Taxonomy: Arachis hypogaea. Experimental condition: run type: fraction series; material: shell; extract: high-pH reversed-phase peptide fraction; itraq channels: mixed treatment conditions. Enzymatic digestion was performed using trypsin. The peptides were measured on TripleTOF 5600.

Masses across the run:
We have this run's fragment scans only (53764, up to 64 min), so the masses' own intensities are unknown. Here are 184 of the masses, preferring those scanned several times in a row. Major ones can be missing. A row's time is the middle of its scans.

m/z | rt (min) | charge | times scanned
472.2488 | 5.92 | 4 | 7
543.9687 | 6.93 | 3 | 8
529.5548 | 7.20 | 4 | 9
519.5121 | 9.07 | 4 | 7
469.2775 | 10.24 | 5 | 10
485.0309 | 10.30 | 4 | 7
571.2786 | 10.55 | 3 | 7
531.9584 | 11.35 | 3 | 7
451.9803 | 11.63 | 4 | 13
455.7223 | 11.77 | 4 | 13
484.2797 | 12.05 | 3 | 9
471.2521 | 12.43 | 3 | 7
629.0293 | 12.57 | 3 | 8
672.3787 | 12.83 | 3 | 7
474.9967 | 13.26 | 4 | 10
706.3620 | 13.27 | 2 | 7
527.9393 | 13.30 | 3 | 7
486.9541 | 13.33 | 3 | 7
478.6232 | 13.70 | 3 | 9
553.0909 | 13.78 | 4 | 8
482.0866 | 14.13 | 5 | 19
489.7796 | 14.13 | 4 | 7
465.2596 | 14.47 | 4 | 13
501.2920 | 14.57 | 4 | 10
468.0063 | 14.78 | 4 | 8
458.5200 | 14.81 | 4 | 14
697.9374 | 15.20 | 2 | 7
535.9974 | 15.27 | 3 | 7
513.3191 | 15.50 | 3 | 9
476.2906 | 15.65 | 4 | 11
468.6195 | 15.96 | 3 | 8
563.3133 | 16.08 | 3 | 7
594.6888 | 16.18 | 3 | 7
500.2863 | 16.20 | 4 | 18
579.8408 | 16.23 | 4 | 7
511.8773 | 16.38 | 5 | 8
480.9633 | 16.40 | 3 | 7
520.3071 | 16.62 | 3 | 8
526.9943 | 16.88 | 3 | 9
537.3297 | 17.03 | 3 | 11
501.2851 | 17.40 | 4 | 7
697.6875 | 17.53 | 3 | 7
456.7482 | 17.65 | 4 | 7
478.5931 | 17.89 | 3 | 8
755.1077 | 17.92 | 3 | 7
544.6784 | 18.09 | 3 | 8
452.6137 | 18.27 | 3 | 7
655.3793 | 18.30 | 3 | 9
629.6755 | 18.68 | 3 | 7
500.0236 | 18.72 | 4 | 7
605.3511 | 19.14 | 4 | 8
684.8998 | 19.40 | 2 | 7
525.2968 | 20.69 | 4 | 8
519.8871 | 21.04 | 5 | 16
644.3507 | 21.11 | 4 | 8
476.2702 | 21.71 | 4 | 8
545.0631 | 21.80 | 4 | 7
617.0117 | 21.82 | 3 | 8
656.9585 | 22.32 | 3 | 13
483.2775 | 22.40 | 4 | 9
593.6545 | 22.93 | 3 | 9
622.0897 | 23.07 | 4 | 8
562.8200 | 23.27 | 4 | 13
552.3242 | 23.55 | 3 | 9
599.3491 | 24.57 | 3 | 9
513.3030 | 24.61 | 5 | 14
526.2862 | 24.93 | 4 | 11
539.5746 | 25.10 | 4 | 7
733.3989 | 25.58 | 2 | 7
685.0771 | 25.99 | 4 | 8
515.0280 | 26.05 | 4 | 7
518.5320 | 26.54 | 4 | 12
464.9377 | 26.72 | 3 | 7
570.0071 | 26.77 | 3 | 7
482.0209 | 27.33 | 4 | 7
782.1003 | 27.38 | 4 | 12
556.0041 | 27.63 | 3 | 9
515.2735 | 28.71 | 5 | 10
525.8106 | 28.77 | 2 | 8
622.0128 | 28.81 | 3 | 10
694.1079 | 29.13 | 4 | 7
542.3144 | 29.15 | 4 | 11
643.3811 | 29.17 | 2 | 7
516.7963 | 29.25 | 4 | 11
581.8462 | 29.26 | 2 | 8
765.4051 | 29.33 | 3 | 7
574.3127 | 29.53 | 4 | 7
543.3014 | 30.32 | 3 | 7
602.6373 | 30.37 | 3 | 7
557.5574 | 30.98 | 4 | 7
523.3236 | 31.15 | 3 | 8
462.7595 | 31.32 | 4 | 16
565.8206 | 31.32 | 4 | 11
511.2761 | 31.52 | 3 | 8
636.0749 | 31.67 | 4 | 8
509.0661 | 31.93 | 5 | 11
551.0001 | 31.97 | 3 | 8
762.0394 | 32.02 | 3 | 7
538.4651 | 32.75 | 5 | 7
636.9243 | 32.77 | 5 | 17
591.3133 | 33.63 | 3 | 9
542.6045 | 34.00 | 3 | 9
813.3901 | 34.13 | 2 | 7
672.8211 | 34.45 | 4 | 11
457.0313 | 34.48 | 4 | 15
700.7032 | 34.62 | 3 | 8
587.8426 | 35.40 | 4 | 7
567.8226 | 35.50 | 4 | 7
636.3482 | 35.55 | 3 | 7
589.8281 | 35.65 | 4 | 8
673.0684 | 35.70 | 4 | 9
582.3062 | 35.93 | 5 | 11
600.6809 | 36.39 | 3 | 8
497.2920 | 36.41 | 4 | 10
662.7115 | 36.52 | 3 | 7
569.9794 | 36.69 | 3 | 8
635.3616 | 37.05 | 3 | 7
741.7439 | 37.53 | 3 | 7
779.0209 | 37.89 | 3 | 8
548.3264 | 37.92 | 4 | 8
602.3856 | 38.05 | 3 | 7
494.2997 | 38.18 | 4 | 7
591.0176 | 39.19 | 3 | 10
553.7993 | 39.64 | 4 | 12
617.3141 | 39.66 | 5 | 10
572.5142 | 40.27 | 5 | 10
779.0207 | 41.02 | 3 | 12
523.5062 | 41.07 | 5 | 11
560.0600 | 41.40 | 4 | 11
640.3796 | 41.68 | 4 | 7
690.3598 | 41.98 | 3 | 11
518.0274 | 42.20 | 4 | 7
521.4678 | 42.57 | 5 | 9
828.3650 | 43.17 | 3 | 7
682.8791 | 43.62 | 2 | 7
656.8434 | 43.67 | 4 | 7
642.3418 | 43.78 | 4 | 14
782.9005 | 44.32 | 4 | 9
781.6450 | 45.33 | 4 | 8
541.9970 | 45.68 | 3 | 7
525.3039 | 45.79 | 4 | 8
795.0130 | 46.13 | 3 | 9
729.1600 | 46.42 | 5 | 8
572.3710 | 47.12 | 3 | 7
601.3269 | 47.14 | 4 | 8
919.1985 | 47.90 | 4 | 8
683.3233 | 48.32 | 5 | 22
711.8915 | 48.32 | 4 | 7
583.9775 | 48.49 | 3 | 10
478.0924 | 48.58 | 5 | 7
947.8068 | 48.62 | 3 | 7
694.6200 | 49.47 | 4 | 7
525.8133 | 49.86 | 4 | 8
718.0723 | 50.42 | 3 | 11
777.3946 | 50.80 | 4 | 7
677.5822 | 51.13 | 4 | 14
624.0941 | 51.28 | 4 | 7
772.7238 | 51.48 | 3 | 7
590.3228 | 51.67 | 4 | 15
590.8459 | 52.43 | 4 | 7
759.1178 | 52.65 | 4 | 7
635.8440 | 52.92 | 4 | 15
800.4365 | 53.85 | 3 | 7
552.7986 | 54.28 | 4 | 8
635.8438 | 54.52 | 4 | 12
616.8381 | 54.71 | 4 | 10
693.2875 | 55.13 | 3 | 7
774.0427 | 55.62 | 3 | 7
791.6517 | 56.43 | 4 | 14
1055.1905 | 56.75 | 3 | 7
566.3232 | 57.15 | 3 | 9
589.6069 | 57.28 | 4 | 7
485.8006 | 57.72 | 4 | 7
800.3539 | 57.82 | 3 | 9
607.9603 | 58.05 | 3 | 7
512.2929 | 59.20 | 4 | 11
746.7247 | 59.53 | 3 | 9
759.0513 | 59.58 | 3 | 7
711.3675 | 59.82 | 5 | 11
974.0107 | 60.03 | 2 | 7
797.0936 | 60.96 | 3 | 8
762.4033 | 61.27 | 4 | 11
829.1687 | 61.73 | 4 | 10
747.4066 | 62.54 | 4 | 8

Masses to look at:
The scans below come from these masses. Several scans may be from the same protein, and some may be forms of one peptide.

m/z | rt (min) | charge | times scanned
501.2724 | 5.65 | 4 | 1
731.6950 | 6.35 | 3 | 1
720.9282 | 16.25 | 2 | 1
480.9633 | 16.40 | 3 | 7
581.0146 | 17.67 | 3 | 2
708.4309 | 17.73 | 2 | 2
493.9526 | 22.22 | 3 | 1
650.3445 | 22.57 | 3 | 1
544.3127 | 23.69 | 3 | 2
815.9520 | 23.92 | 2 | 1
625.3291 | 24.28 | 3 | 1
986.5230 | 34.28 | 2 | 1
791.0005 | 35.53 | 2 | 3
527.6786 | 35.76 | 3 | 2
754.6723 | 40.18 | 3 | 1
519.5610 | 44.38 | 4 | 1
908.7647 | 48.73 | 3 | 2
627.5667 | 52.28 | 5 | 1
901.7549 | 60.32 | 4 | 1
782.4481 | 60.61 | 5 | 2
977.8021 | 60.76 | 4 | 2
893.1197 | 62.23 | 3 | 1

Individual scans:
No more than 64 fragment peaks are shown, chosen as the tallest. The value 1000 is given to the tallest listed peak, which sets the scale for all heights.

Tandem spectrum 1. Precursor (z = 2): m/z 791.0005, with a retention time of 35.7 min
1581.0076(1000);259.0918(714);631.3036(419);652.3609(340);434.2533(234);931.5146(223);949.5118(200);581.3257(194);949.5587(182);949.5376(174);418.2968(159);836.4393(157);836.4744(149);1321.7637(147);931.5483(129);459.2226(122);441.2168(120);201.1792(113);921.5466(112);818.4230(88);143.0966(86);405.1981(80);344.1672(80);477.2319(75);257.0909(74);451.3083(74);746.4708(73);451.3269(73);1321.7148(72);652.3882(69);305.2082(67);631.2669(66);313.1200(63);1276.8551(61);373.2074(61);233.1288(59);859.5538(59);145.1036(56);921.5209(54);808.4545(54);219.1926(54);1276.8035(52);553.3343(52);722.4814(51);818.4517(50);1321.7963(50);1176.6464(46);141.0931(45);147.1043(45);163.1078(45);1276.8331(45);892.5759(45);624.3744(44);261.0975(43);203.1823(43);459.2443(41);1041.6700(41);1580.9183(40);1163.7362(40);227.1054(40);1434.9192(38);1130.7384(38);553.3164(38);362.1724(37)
First choice: [iTRAQ8plex]-ISLAGLSLAK[iTRAQ8plex]
Probability correct: 90%
Fragment ions: 722.4814: y4; 892.5759: y6 +GL; 1163.7362: y9 +SLA; 418.2968: b1 +[iTRAQ8plex]-I; 746.4708: b5; 859.5538: b6 +L; 1041.6700: b8-H2O

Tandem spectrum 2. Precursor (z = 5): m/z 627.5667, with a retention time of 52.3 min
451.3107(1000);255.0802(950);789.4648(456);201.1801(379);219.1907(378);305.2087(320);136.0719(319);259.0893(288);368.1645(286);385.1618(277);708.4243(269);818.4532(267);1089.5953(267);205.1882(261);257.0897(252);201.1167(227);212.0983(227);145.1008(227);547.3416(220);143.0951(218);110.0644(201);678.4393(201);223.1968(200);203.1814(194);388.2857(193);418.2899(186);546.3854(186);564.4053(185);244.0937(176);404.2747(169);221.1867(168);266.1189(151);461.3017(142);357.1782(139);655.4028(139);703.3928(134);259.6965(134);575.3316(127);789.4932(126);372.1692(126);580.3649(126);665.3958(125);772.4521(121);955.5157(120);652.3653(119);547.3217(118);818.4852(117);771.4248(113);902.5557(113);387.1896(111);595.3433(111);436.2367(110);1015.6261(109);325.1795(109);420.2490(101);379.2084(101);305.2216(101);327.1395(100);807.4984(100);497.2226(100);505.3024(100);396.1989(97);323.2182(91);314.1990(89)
First choice: K[iTRAQ8plex]LQDILPNIIHQLGPDNLENLK[iTRAQ8plex]
Probability correct: 80%
Also possible: [iTRAQ8plex]-KLQDILPNIIHQLGPDNLENLK[iTRAQ8plex] (5%)
The fragments leave the site open.
Fragment ions (top candidate): 451.3107: y1 +K[iTRAQ8plex]; 564.4053: y2 +L; 678.4393: y3 +N; 807.4984: y4 +E; 575.3316: y7++ +DNL; 652.3653: y9++ +GP; 546.3854: b2 +K[iTRAQ8plex]L; 789.4648: b4 +QD; 902.5557: b5 +I; 1015.6261: b6 +L; 772.4521: b4-NH3; 379.2084: IHQ internal; 305.2087: intact tag

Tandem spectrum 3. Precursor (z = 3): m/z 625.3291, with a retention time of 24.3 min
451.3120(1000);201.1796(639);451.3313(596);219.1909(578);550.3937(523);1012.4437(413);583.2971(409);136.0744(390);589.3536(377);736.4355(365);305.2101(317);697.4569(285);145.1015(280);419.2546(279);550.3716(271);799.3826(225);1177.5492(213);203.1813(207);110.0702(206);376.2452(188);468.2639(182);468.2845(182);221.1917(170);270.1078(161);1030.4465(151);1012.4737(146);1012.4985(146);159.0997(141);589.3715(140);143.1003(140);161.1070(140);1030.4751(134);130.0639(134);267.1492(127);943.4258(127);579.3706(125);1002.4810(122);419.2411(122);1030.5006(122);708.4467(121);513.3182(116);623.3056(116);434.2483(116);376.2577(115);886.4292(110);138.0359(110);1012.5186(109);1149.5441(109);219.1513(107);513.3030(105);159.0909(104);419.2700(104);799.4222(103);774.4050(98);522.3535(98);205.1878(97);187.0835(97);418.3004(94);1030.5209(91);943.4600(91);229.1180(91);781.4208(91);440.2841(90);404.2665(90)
First choice: [iTRAQ8plex]-YDTDSGSFFVK[iTRAQ8plex]
Probability correct: 99%
Fragment ions: 451.3120: y1 +K[iTRAQ8plex]; 550.3937: y2 +V; 697.4569: y3 +F; 468.2845: b1 +[iTRAQ8plex]-Y; 583.2971: b2 +D; 799.3826: b4 +TD; 886.4292: b5 +S; 943.4258: b6 +G; 1030.4751: b7 +S; 1177.5492: b8 +F; 1012.4437: b7-H2O; 440.2841: a1; 1002.4810: a7; 1149.5441: a8; 136.0744: imm. Y

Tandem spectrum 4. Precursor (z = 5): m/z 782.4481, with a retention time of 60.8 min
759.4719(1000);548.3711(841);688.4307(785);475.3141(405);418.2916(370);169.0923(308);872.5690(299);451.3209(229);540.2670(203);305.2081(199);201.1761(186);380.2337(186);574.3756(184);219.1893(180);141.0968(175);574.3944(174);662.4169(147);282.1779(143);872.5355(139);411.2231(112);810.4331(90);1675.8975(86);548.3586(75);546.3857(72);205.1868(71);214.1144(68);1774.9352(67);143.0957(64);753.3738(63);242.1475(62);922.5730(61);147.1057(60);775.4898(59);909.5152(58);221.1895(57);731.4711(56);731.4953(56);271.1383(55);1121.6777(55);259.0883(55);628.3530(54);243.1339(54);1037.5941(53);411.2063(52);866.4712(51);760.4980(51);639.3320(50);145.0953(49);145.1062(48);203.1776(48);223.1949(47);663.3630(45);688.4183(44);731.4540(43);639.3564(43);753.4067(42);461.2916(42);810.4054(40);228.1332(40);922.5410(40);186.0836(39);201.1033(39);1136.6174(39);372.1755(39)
First choice: [iTRAQ8plex]-IGVNAIPAIEEVNIFK[iTRAQ8plex]DDVVIQFLNPK[iTRAQ8plex]
Probability correct: 90%
Fragment ions: 451.3209: y1 +K[iTRAQ8plex]; 548.3711: y2 +P; 662.4169: y3 +N; 775.4898: y4 +L; 922.5730: y5 +F; 418.2916: b1 +[iTRAQ8plex]-I; 475.3141: b2 +G; 574.3944: b3 +V; 688.4307: b4 +N; 759.4719: b5 +A; 872.5355: b6 +I; 546.3857: a3; 731.4711: a5; 228.1332: NI internal; 243.1339: IE internal; 271.1383: GVN internal; 372.1755: IEE internal; 411.2231: PAIE internal; 540.2670: PAIEE internal; 639.3320: PAIEEV internal; 663.3630: K[iTRAQ8plex]DD internal; 810.4331: FK[iTRAQ8plex]DD internal

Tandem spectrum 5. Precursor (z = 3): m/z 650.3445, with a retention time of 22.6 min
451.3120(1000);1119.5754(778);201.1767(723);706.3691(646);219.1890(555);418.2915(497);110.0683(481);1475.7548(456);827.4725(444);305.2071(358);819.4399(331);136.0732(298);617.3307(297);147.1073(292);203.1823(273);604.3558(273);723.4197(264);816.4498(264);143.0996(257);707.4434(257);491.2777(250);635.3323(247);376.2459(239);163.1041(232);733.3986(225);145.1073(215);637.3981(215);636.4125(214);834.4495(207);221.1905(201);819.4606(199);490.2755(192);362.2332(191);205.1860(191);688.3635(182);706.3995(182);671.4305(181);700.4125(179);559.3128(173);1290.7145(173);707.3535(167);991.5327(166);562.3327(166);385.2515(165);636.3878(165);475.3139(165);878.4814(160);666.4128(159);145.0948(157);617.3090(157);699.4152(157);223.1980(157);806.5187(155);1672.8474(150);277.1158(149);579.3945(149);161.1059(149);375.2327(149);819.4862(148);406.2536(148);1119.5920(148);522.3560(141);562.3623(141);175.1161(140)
First choice: [iTRAQ8plex]-ADGSAIFEMGNTK[iTRAQ8plex]
Probability correct: 99%
Fragment ions: 451.3120: y1 +K[iTRAQ8plex]; 666.4128: y3 +NT; 723.4197: y4 +G; 376.2459: b1 +[iTRAQ8plex]-A; 491.2777: b2 +D; 635.3323: b4 +GS; 706.3691: b5 +A; 819.4606: b6 +I; 706.3995: y4-NH3; 617.3090: b4-H2O; 688.3635: b5-H2O
Likely also present: [iTRAQ8plex]-TVGHAGYELGADASGVVAGGAK[iTRAQ8plex] (4+, m/z 649.60): 522.3560: y2; 699.4152: b4; 827.4725: b6; 1119.5754: b8; 1475.7548: b12

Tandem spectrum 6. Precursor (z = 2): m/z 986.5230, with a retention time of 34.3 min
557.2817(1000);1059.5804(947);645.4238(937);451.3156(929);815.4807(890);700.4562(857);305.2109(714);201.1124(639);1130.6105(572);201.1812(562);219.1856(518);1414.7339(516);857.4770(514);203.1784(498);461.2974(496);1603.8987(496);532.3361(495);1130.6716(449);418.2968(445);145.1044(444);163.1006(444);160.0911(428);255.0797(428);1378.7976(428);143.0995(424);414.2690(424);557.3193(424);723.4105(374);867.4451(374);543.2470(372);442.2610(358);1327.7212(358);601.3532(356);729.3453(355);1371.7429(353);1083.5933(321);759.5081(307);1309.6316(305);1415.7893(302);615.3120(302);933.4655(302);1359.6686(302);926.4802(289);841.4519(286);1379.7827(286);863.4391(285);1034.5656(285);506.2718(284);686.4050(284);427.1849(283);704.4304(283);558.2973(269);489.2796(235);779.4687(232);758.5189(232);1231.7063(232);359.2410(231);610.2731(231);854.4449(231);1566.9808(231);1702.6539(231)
First choice: no peptide assigned

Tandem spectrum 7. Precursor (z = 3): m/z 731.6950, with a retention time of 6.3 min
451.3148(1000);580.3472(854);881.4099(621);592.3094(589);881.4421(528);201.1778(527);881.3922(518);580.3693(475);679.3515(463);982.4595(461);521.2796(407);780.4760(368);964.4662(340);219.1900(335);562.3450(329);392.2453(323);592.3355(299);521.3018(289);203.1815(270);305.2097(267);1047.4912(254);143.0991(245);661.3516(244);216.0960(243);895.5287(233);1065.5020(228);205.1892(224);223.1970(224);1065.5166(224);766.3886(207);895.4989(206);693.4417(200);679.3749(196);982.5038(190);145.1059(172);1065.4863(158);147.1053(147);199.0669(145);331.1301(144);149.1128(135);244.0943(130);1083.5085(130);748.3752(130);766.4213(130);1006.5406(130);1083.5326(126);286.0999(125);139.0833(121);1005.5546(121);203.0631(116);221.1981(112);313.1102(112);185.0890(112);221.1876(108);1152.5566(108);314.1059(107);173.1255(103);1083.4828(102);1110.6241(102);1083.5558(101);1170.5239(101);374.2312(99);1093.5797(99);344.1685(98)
First choice: [iTRAQ8plex]-SEASSDTTSQDSLEK[iTRAQ8plex]
Probability correct: 99%
Fragment ions: 451.3148: y1 +K[iTRAQ8plex]; 580.3693: y2 +E; 693.4417: y3 +L; 780.4760: y4 +S; 895.4989: y5 +D; 392.2453: b1 +[iTRAQ8plex]-S; 521.2796: b2 +E; 679.3515: b4 +AS; 766.3886: b5 +S; 881.4099: b6 +D; 982.4595: b7 +T; 1083.5085: b8 +T; 1170.5239: b9 +S; 562.3450: y2-H2O; 1005.5546: y6-H2O; 1006.5406: y6-NH3; 1093.5797: y7-NH3; 661.3516: b4-H2O; 748.3752: b5-H2O; 964.4662: b7-H2O; 1065.5020: b8-H2O; 216.0960: SQ internal; 305.2097: intact tag

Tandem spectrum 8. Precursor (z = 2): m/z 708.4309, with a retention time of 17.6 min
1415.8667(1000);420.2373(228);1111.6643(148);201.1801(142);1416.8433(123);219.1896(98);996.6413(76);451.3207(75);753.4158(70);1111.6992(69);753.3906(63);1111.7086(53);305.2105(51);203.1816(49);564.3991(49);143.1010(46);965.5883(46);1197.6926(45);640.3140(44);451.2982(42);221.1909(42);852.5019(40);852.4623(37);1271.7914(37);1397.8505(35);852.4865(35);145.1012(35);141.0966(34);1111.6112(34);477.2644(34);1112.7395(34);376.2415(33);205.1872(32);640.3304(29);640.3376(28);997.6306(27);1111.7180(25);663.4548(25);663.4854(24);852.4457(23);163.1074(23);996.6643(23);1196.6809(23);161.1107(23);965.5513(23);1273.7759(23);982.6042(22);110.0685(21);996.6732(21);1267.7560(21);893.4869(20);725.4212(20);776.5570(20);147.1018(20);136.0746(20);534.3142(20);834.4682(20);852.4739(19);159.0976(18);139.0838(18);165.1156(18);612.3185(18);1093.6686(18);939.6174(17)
First choice: [iTRAQ8plex]-N[Deamidated]GYIVIK[iTRAQ8plex]
Probability correct: 99%
Fragment ions: 451.3207: y1 +K[iTRAQ8plex]; 564.3991: y2 +I; 776.5570: y4 +IV; 939.6174: y5 +Y; 996.6413: y6 +G; 420.2373: b1 +[iTRAQ8plex]-N[Deamidated]; 477.2644: b2 +G; 640.3304: b3 +Y; 753.4158: b4 +I; 852.4739: b5 +V; 965.5513: b6 +I; 834.4682: b5-H2O; 612.3185: a3; 1415.8667: parent; 136.0746: imm. Y; 305.2105: intact tag

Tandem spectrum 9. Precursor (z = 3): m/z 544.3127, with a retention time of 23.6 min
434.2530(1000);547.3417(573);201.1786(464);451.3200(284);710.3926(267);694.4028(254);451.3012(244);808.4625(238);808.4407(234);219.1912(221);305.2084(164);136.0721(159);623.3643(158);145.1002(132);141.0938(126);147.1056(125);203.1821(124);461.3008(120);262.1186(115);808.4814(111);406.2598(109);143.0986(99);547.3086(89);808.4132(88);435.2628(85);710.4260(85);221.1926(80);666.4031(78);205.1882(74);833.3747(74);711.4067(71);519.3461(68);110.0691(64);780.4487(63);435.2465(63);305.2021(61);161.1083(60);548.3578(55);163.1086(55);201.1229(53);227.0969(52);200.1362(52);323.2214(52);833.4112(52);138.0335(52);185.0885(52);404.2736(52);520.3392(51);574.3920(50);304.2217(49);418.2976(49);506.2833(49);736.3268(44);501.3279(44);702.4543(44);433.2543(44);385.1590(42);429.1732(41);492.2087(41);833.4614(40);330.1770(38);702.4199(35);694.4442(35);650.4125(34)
First choice: [iTRAQ8plex]-EIFNISGDK[iTRAQ8plex]
Probability correct: 99%
Fragment ions: 451.3200: y1 +K[iTRAQ8plex]; 623.3643: y3 +GD; 710.3926: y4 +S; 434.2530: b1 +[iTRAQ8plex]-E; 547.3417: b2 +I; 694.4028: b3 +F; 808.4407: b4 +N; 406.2598: a1; 519.3461: a2; 666.4031: a3; 780.4487: a4; 305.2084: intact tag

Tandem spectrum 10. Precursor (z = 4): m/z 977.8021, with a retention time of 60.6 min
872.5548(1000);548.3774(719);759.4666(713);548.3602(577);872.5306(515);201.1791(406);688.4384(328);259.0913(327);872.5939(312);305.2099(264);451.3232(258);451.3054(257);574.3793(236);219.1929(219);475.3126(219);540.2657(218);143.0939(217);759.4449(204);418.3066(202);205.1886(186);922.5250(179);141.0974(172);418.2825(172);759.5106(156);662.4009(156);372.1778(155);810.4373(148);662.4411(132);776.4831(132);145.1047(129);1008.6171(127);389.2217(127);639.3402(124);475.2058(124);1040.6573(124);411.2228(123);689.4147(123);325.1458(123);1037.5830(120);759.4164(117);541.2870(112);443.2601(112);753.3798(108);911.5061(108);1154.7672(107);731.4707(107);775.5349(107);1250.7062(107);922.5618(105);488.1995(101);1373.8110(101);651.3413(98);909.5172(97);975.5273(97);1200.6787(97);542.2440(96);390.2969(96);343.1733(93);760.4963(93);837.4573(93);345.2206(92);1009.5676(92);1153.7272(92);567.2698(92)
Same neutral mass as scan 4, in a different charge state and at about the same time. Shared peaks include that scan's b2, b4, b5, b6, y1, y2, y3 and y5.
First choice: [iTRAQ8plex]-IGVNAIPAIEEVNIFK[iTRAQ8plex]DDVVIQFLNPK[iTRAQ8plex]
Probability correct: 90%
Fragment ions: 451.3232: y1 +K[iTRAQ8plex]; 548.3774: y2 +P; 662.4009: y3 +N; 922.5618: y5 +FL; 475.3126: b2 +[iTRAQ8plex]-IG; 574.3793: b3 +V; 688.4384: b4 +N; 759.4666: b5 +A; 872.5548: b6 +I; 1040.6573: b8 +PA; 1153.7272: b9 +I; 390.2969: a1; 731.4707: a5; 372.1778: IEE internal; 389.2217: IQF internal; 411.2228: PAIE internal; 540.2657: PAIEE internal; 639.3402: PAIEEV internal; 810.4373: FK[iTRAQ8plex]DD internal

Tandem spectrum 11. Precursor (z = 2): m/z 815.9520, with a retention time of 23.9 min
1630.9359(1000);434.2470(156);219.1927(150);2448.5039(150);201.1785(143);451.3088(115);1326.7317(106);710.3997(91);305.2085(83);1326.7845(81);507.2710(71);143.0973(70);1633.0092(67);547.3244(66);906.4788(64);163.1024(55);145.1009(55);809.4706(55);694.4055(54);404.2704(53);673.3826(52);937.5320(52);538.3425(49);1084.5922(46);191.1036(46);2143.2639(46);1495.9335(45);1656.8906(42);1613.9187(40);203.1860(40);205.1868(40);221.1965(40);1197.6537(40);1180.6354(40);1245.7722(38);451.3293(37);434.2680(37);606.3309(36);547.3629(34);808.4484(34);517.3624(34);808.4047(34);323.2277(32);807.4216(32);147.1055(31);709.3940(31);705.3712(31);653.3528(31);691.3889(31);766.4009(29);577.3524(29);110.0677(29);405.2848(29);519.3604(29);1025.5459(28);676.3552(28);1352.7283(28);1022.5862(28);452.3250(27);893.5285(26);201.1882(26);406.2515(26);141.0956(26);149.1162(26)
The same neutral mass as scan 9, at another charge and at about the same time. Shared peaks include that scan's b1, b3, b4 and y4.
First choice: [iTRAQ8plex]-EIFNISGDK[iTRAQ8plex]
Probability correct: 90%
Fragment ions: 710.3997: y4; 937.5320: y6 +NI; 1084.5922: y7 +F; 434.2470: b1 +[iTRAQ8plex]-E; 694.4055: b3 +IF; 808.4484: b4 +N; 1180.6354: b8; 606.3309: y3-NH3

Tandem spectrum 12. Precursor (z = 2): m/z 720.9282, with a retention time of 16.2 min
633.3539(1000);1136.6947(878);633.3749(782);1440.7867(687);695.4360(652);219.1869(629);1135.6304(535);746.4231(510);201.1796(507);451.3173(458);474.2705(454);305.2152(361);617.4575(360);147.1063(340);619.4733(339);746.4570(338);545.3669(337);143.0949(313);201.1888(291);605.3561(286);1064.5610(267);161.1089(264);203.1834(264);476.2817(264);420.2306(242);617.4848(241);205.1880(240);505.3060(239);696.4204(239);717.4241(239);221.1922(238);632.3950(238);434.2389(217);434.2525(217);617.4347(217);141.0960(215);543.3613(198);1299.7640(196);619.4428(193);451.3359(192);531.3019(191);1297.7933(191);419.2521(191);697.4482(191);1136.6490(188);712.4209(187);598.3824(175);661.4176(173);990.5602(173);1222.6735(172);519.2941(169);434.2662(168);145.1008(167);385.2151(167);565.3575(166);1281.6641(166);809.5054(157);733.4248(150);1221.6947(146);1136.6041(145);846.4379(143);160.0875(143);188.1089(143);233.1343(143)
First choice: [iTRAQ8plex]-EAQIPFK[iTRAQ8plex]
Probability correct: 98%
Fragment ions: 451.3173: y1 +K[iTRAQ8plex]; 598.3824: y2 +F; 695.4360: y3 +P; 434.2525: b1 +[iTRAQ8plex]-E; 633.3539: b3 +AQ; 746.4231: b4 +I; 990.5602: b6 +PF; 605.3561: a3; 712.4209: parent-NH3++

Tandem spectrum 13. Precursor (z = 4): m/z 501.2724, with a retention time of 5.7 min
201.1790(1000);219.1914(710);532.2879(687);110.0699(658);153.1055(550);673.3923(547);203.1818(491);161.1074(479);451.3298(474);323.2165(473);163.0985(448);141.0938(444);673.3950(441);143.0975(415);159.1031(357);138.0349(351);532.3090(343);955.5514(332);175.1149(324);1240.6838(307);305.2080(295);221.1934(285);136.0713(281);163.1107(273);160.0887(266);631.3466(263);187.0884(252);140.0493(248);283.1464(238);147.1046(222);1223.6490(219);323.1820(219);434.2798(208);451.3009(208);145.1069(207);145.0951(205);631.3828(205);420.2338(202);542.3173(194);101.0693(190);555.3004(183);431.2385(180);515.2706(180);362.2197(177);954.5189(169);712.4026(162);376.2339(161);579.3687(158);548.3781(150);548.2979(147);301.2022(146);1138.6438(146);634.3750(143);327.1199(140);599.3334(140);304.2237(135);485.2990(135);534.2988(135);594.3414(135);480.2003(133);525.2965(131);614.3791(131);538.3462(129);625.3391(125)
First choice: none found

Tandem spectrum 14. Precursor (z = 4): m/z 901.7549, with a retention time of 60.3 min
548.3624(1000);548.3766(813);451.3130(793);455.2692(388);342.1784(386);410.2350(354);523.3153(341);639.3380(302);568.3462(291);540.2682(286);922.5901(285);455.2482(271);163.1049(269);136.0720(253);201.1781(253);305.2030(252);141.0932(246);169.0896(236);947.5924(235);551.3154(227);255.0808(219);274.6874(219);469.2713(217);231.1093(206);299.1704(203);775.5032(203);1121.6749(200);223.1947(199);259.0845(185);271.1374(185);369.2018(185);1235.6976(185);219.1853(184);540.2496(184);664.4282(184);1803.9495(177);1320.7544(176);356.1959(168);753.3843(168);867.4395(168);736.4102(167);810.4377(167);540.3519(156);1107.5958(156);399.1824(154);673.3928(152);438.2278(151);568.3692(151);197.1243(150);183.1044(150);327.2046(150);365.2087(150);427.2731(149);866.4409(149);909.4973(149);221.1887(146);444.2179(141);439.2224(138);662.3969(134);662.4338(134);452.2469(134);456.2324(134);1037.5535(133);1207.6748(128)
Relative to scan 10, this peptide measures about 304.19 Da lighter. Shared peaks include that scan's y1 and y2. Moved by the same mass: that scan's b5 to 455.2692.
First choice: IGVNAIPAIEEVNIFK[iTRAQ8plex]DDVVIQFLNPK[iTRAQ8plex]
Probability correct: 60%
Fragment ions: 451.3130: y1 +K[iTRAQ8plex]; 548.3766: y2 +P; 274.6874: y2++; 775.5032: y4 +LN; 455.2692: b5; 568.3462: b6 +I; 1107.5958: b11; 438.2278: b5-NH3; 551.3154: b6-NH3; 540.3519: a6; 299.1704: NAI internal; 327.2046: VNI internal; 342.1784: GVNA internal; 540.2682: PAIEE internal; 639.3380: PAIEEV internal

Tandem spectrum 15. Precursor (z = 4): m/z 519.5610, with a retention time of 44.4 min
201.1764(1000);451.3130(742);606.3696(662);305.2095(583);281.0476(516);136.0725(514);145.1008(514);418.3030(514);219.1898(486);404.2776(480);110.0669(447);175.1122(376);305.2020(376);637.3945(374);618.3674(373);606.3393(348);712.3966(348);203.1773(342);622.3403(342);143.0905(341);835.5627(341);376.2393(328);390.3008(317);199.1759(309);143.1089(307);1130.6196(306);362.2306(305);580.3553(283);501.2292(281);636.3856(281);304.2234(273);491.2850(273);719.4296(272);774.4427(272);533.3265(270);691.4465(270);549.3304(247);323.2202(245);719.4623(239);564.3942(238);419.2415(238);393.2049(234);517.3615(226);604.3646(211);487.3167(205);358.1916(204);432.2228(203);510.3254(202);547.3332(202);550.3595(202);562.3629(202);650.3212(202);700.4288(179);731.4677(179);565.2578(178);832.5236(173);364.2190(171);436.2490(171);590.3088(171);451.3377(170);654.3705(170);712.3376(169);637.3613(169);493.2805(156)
First choice: [iTRAQ8plex]-IMGLLLIQDHGEK[iTRAQ8plex]
Probability correct: 99%
Fragment ions: 451.3130: y1 +K[iTRAQ8plex]; 580.3553: y2 +E; 637.3945: y3 +G; 774.4427: y4 +H; 1130.6196: y7 +IQD; 622.3403: y8++ +L; 418.3030: b1 +[iTRAQ8plex]-I; 549.3304: b2 +M; 606.3696: b3 +G; 719.4296: b4 +L; 832.5236: b5 +L; 390.3008: a1; 691.4465: a4; 305.2095: intact tag

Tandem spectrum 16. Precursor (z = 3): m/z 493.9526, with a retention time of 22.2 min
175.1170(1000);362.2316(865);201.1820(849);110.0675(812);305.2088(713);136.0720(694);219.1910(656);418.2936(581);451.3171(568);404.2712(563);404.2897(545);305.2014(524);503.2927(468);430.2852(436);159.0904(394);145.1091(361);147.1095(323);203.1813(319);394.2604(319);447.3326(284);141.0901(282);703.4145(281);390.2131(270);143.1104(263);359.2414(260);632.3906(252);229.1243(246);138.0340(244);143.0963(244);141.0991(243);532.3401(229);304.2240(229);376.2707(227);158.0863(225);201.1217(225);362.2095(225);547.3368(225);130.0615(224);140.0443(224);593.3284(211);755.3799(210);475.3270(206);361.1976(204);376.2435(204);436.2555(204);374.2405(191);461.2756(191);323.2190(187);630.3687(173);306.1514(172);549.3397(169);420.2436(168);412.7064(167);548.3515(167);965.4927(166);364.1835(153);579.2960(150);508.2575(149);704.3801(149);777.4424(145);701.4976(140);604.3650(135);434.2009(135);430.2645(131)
First choice: [iTRAQ8plex]-LETESLLQSR
Probability correct: 99%
Fragment ions: 175.1170: y1 +R; 390.2131: y3 +QS; 503.2927: y4 +L; 703.4145: y6 +SL; 418.2936: b1 +[iTRAQ8plex]-L; 547.3368: b2 +E; 777.4424: b4 +TE; 630.3687: b3-H2O

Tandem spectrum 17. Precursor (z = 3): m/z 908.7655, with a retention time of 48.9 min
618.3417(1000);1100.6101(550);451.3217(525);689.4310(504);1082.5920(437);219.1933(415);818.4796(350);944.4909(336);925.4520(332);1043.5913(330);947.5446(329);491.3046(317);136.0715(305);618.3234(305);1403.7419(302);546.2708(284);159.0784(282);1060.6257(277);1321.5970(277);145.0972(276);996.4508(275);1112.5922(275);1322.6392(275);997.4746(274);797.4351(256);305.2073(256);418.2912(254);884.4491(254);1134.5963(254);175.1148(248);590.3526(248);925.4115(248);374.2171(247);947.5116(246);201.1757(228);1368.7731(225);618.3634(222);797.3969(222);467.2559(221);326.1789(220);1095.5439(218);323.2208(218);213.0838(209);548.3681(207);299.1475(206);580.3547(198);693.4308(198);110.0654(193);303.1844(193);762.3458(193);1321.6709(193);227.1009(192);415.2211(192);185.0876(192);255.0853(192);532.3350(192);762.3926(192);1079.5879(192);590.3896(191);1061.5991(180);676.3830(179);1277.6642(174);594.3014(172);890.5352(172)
First choice: [iTRAQ8plex]-WVVEEINNDPDLAYTDQWGR
Probability correct: 90%
Fragment ions: 175.1148: y1 +R; 546.2708: y4 +QWG; 762.3458: y6 +TD; 925.4115: y7 +Y; 996.4508: y8 +A; 1321.5970: y11 +PDL; 590.3526: b2 +[iTRAQ8plex]-WV; 689.4310: b3 +V; 818.4796: b4 +E; 947.5116: b5 +E

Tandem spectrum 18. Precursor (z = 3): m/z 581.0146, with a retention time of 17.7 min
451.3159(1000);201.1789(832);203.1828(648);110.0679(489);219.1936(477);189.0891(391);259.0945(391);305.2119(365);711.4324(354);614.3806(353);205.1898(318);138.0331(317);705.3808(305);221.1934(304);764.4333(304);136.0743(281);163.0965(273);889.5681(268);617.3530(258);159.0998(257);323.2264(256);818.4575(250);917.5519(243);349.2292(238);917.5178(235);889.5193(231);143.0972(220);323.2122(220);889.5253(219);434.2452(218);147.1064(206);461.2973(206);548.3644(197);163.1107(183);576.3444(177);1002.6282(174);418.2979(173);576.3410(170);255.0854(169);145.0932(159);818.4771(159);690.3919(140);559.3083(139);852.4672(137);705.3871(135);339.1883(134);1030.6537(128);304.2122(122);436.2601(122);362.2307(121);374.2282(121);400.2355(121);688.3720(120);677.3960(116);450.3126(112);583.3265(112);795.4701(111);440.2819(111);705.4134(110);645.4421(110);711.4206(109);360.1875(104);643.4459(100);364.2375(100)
First choice: [iTRAQ8plex]-RDEIVIPYK[iTRAQ8plex]
Probability correct: 99%
Fragment ions: 451.3159: y1 +K[iTRAQ8plex]; 614.3806: y2 +Y; 711.4324: y3 +P; 576.3410: b2 +[iTRAQ8plex]-RD; 705.3808: b3 +E; 818.4771: b4 +I; 559.3083: b2-NH3; 677.3960: a3; 136.0743: imm. Y; 305.2119: intact tag

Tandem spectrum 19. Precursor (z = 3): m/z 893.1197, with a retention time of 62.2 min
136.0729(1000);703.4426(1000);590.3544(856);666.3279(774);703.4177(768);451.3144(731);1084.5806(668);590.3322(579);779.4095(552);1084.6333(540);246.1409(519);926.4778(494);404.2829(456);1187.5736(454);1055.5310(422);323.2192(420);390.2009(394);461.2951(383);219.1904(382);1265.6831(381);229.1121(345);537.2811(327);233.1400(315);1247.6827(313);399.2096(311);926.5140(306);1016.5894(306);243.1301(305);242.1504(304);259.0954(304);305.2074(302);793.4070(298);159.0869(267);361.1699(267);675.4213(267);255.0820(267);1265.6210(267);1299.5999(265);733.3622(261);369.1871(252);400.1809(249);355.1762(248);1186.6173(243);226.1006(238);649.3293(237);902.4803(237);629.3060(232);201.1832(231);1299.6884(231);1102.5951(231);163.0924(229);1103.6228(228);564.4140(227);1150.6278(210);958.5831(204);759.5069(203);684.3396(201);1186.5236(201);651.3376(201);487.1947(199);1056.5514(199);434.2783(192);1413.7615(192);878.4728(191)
First choice: [iTRAQ8plex]-VGELPTGGSYIIMEFIEFGASR
Probability correct: 99%
Fragment ions: 537.2811: y5; 666.3279: y6 +E; 779.4095: y7 +I; 390.2009: y7++; 926.4778: y8 +F; 1055.5310: y9 +E; 404.2829: b1 +[iTRAQ8plex]-V; 461.2951: b2 +G; 590.3544: b3 +E; 703.4177: b4 +L; 1102.5951: b9; 1265.6831: b10 +Y; 1084.5806: b9-H2O; 1247.6827: b10-H2O; 136.0729: imm. Y

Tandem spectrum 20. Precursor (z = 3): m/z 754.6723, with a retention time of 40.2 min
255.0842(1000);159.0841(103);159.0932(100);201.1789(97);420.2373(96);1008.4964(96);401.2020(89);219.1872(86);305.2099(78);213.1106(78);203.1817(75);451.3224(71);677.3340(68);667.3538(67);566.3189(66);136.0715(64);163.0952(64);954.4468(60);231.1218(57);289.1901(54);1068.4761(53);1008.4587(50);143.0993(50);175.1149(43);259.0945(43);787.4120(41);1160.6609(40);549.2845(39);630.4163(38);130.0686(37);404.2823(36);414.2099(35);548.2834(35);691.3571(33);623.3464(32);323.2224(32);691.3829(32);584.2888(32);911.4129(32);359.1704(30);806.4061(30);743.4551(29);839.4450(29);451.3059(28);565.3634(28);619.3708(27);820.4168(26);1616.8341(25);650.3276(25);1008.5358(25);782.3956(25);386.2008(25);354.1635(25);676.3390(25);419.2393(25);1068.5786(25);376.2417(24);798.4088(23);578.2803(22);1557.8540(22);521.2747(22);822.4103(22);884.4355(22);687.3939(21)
First choice: [iTRAQ8plex]-DAGEYNNWPEDTPFFR
Probability correct: 99%
Fragment ions: 566.3189: y4; 667.3538: y5 +T; 782.3956: y6 +D; 911.4129: y7 +E; 1008.4964: y8 +P; 420.2373: b1 +[iTRAQ8plex]-D; 677.3340: b4 +AGE; 954.4468: b6 +YN; 1068.4761: b7 +N; 549.2845: y4-NH3; 650.3276: y5-NH3; 159.0932: imm. W; 305.2099: intact tag

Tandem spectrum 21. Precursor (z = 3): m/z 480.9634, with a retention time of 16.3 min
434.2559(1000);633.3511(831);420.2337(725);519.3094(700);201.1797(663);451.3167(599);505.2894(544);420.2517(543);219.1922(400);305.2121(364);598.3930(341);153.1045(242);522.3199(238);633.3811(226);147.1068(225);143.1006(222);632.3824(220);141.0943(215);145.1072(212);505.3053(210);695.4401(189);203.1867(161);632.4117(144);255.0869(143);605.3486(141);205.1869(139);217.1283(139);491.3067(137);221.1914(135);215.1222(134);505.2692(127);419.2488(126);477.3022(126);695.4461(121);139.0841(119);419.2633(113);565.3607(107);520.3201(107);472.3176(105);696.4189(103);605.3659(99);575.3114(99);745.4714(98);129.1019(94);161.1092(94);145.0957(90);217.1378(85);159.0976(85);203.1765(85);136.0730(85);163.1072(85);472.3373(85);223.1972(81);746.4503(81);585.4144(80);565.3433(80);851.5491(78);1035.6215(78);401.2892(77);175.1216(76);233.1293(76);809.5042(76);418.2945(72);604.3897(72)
Same neutral mass as scan 12, at another charge and at about the same time. Shared peaks include scan 12's b1, b3, y1, y2 and y3.
First choice: [iTRAQ8plex]-EAQIPFK[iTRAQ8plex]
Probability correct: 98%
Fragment ions: 451.3167: y1 +K[iTRAQ8plex]; 598.3930: y2 +F; 695.4401: y3 +P; 434.2559: b1 +[iTRAQ8plex]-E; 505.2894: b2 +A; 633.3511: b3 +Q; 477.3022: a2; 605.3486: a3; 305.2121: intact tag

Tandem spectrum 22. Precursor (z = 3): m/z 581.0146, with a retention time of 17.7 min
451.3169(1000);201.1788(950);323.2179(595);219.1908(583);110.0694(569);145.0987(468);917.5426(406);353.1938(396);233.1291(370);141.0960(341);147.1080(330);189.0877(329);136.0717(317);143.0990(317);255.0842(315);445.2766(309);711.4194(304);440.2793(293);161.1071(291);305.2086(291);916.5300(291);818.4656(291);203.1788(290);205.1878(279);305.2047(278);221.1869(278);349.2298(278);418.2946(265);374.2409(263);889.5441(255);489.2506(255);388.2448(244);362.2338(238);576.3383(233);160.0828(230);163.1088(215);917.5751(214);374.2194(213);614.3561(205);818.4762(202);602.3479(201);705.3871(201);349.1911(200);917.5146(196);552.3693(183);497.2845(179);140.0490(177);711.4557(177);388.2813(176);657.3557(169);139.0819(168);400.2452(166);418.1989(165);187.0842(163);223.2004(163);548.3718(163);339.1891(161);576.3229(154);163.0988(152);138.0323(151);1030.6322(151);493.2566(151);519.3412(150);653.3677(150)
Same precursor as scan 18 and at about the same time. The peaks in common include that scan's b2, b3, b4 and y1.
First choice: [iTRAQ8plex]-RDEIVIPYK[iTRAQ8plex]
Probability correct: 90%
Fragment ions: 451.3169: y1 +K[iTRAQ8plex]; 576.3383: b2 +[iTRAQ8plex]-RD; 705.3871: b3 +E; 353.1938: b3++; 818.4656: b4 +I; 917.5426: b5 +V; 889.5441: a5

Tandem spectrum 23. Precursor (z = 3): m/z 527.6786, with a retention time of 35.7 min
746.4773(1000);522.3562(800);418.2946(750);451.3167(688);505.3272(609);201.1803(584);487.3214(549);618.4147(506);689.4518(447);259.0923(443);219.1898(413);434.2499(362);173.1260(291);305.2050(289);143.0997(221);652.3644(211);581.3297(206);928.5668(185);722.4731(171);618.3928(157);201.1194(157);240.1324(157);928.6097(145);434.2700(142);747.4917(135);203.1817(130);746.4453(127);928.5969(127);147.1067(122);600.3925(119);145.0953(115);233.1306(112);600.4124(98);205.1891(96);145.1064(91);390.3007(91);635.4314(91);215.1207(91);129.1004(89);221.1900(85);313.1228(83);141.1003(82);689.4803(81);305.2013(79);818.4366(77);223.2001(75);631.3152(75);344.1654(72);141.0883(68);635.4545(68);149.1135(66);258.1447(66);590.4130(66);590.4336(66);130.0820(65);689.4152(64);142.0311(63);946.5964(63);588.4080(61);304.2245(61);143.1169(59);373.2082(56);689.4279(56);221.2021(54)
Same neutral mass as scan 1, in a different charge state and at about the same time. Recurring here: that scan's b1, b5 and y4.
First choice: [iTRAQ8plex]-ISLAGLSLAK[iTRAQ8plex]
Probability correct: 99%
Fragment ions: 451.3167: y1 +K[iTRAQ8plex]; 522.3562: y2 +A; 635.4314: y3 +L; 722.4731: y4 +S; 418.2946: b1 +[iTRAQ8plex]-I; 505.3272: b2 +S; 618.4147: b3 +L; 689.4518: b4 +A; 746.4773: b5 +G; 946.5964: b7 +LS; 487.3214: b2-H2O; 600.3925: b3-H2O; 928.5668: b7-H2O; 390.3007: a1; 590.4130: a3; 240.1324: GLS-H2O internal; 258.1447: GLS internal

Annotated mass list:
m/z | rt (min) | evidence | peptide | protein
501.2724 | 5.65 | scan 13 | unknown | -
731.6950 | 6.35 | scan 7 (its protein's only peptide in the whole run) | [iTRAQ8plex]-SEASSDTTSQDSLEK[iTRAQ8plex] | Lipoyl-binding domain-containing protein (A0A444X1X5) (rests on one peptide)
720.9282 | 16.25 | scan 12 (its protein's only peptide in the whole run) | [iTRAQ8plex]-EAQIPFK[iTRAQ8plex] | UspA domain-containing protein (A0A445DYS8) (rests on one peptide)
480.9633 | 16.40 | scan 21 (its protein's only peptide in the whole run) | [iTRAQ8plex]-EAQIPFK[iTRAQ8plex] | UspA domain-containing protein (A0A445DYS8) (rests on one peptide)
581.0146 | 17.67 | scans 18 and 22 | [iTRAQ8plex]-RDEIVIPYK[iTRAQ8plex] | Desiccation-related protein PCC13-62 (A0A444WP72)
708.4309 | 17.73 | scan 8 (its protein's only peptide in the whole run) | [iTRAQ8plex]-N[Deamidated]GYIVIK[iTRAQ8plex] | IF5A (rests on one peptide)
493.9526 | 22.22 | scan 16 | [iTRAQ8plex]-LETESLLQSR | NAD-dependent epimerase/dehydratase domain-containing protein (A0A445EHL4)
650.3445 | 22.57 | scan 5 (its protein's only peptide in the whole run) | [iTRAQ8plex]-ADGSAIFEMGNTK[iTRAQ8plex] | Uncharacterized protein (A0A444YL17) (rests on one peptide)
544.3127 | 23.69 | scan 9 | [iTRAQ8plex]-EIFNISGDK[iTRAQ8plex] | NAD-dependent epimerase/dehydratase domain-containing protein (A0A445EHL4)
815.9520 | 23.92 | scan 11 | [iTRAQ8plex]-EIFNISGDK[iTRAQ8plex] | NAD-dependent epimerase/dehydratase domain-containing protein (A0A445EHL4)
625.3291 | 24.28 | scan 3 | [iTRAQ8plex]-YDTDSGSFFVK[iTRAQ8plex] | Protein-ribulosamine 3-kinase, chloroplastic (A0A445E688)
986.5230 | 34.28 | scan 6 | unknown | -
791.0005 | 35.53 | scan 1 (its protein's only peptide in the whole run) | [iTRAQ8plex]-ISLAGLSLAK[iTRAQ8plex] | Aspartate aminotransferase (A0A445CWF5) (rests on one peptide)
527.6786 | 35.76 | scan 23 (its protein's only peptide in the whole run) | [iTRAQ8plex]-ISLAGLSLAK[iTRAQ8plex] | Aspartate aminotransferase (A0A445CWF5) (rests on one peptide)
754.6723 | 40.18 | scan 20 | [iTRAQ8plex]-DAGEYNNWPEDTPFFR | Beta-amylase (A0A444Z1U4)
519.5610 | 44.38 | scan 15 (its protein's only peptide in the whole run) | [iTRAQ8plex]-IMGLLLIQDHGEK[iTRAQ8plex] | C3H1-type domain-containing protein (A0A445E237) (rests on one peptide)
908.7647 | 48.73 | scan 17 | [iTRAQ8plex]-WVVEEINNDPDLAYTDQWGR | Beta-amylase (A0A444Z1U4)
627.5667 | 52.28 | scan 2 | K[iTRAQ8plex]LQDILPNIIHQLGPDNLENLK[iTRAQ8plex] (site uncertain) | Nascent polypeptide-associated complex subunit beta (A0A445E4V3)
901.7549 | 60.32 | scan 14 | IGVNAIPAIEEVNIFK[iTRAQ8plex]DDVVIQFLNPK[iTRAQ8plex] (uncertain) | Nascent polypeptide-associated complex subunit beta (A0A445E4V3), if the peptide is right
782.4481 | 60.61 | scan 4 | [iTRAQ8plex]-IGVNAIPAIEEVNIFK[iTRAQ8plex]DDVVIQFLNPK[iTRAQ8plex] | Nascent polypeptide-associated complex subunit beta (A0A445E4V3)
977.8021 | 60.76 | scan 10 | [iTRAQ8plex]-IGVNAIPAIEEVNIFK[iTRAQ8plex]DDVVIQFLNPK[iTRAQ8plex] | Nascent polypeptide-associated complex subunit beta (A0A445E4V3)
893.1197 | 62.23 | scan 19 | [iTRAQ8plex]-VGELPTGGSYIIMEFIEFGASR | Protein-ribulosamine 3-kinase, chloroplastic (A0A445E688)

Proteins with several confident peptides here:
- Scans 2, 4 and 10: 2 peptides of Nascent polypeptide-associated complex subunit beta (Ahy_A03g016874, A0A445E4V3). These scans cover residues 46-72 and 92-113 of its 159 residues. Scan 14 may belong here too.
- Scans 3 and 19: 2 peptides of Protein-ribulosamine 3-kinase, chloroplastic (Ahy_A02g005181, A0A445E688). These scans cover residues 73-83 and 117-138 of its 331 residues.
- Scans 9, 11 and 16: 2 peptides of NAD-dependent epimerase/dehydratase domain-containing protein (Ahy_A02g009633, A0A445EHL4). These scans cover residues 197-206 and 275-283 of its 384 residues.
- Scans 17 and 20: 2 peptides of Beta-amylase (Ahy_B05g075689, A0A444Z1U4). These scans cover residues 216-235 and 354-369 of its 597 residues.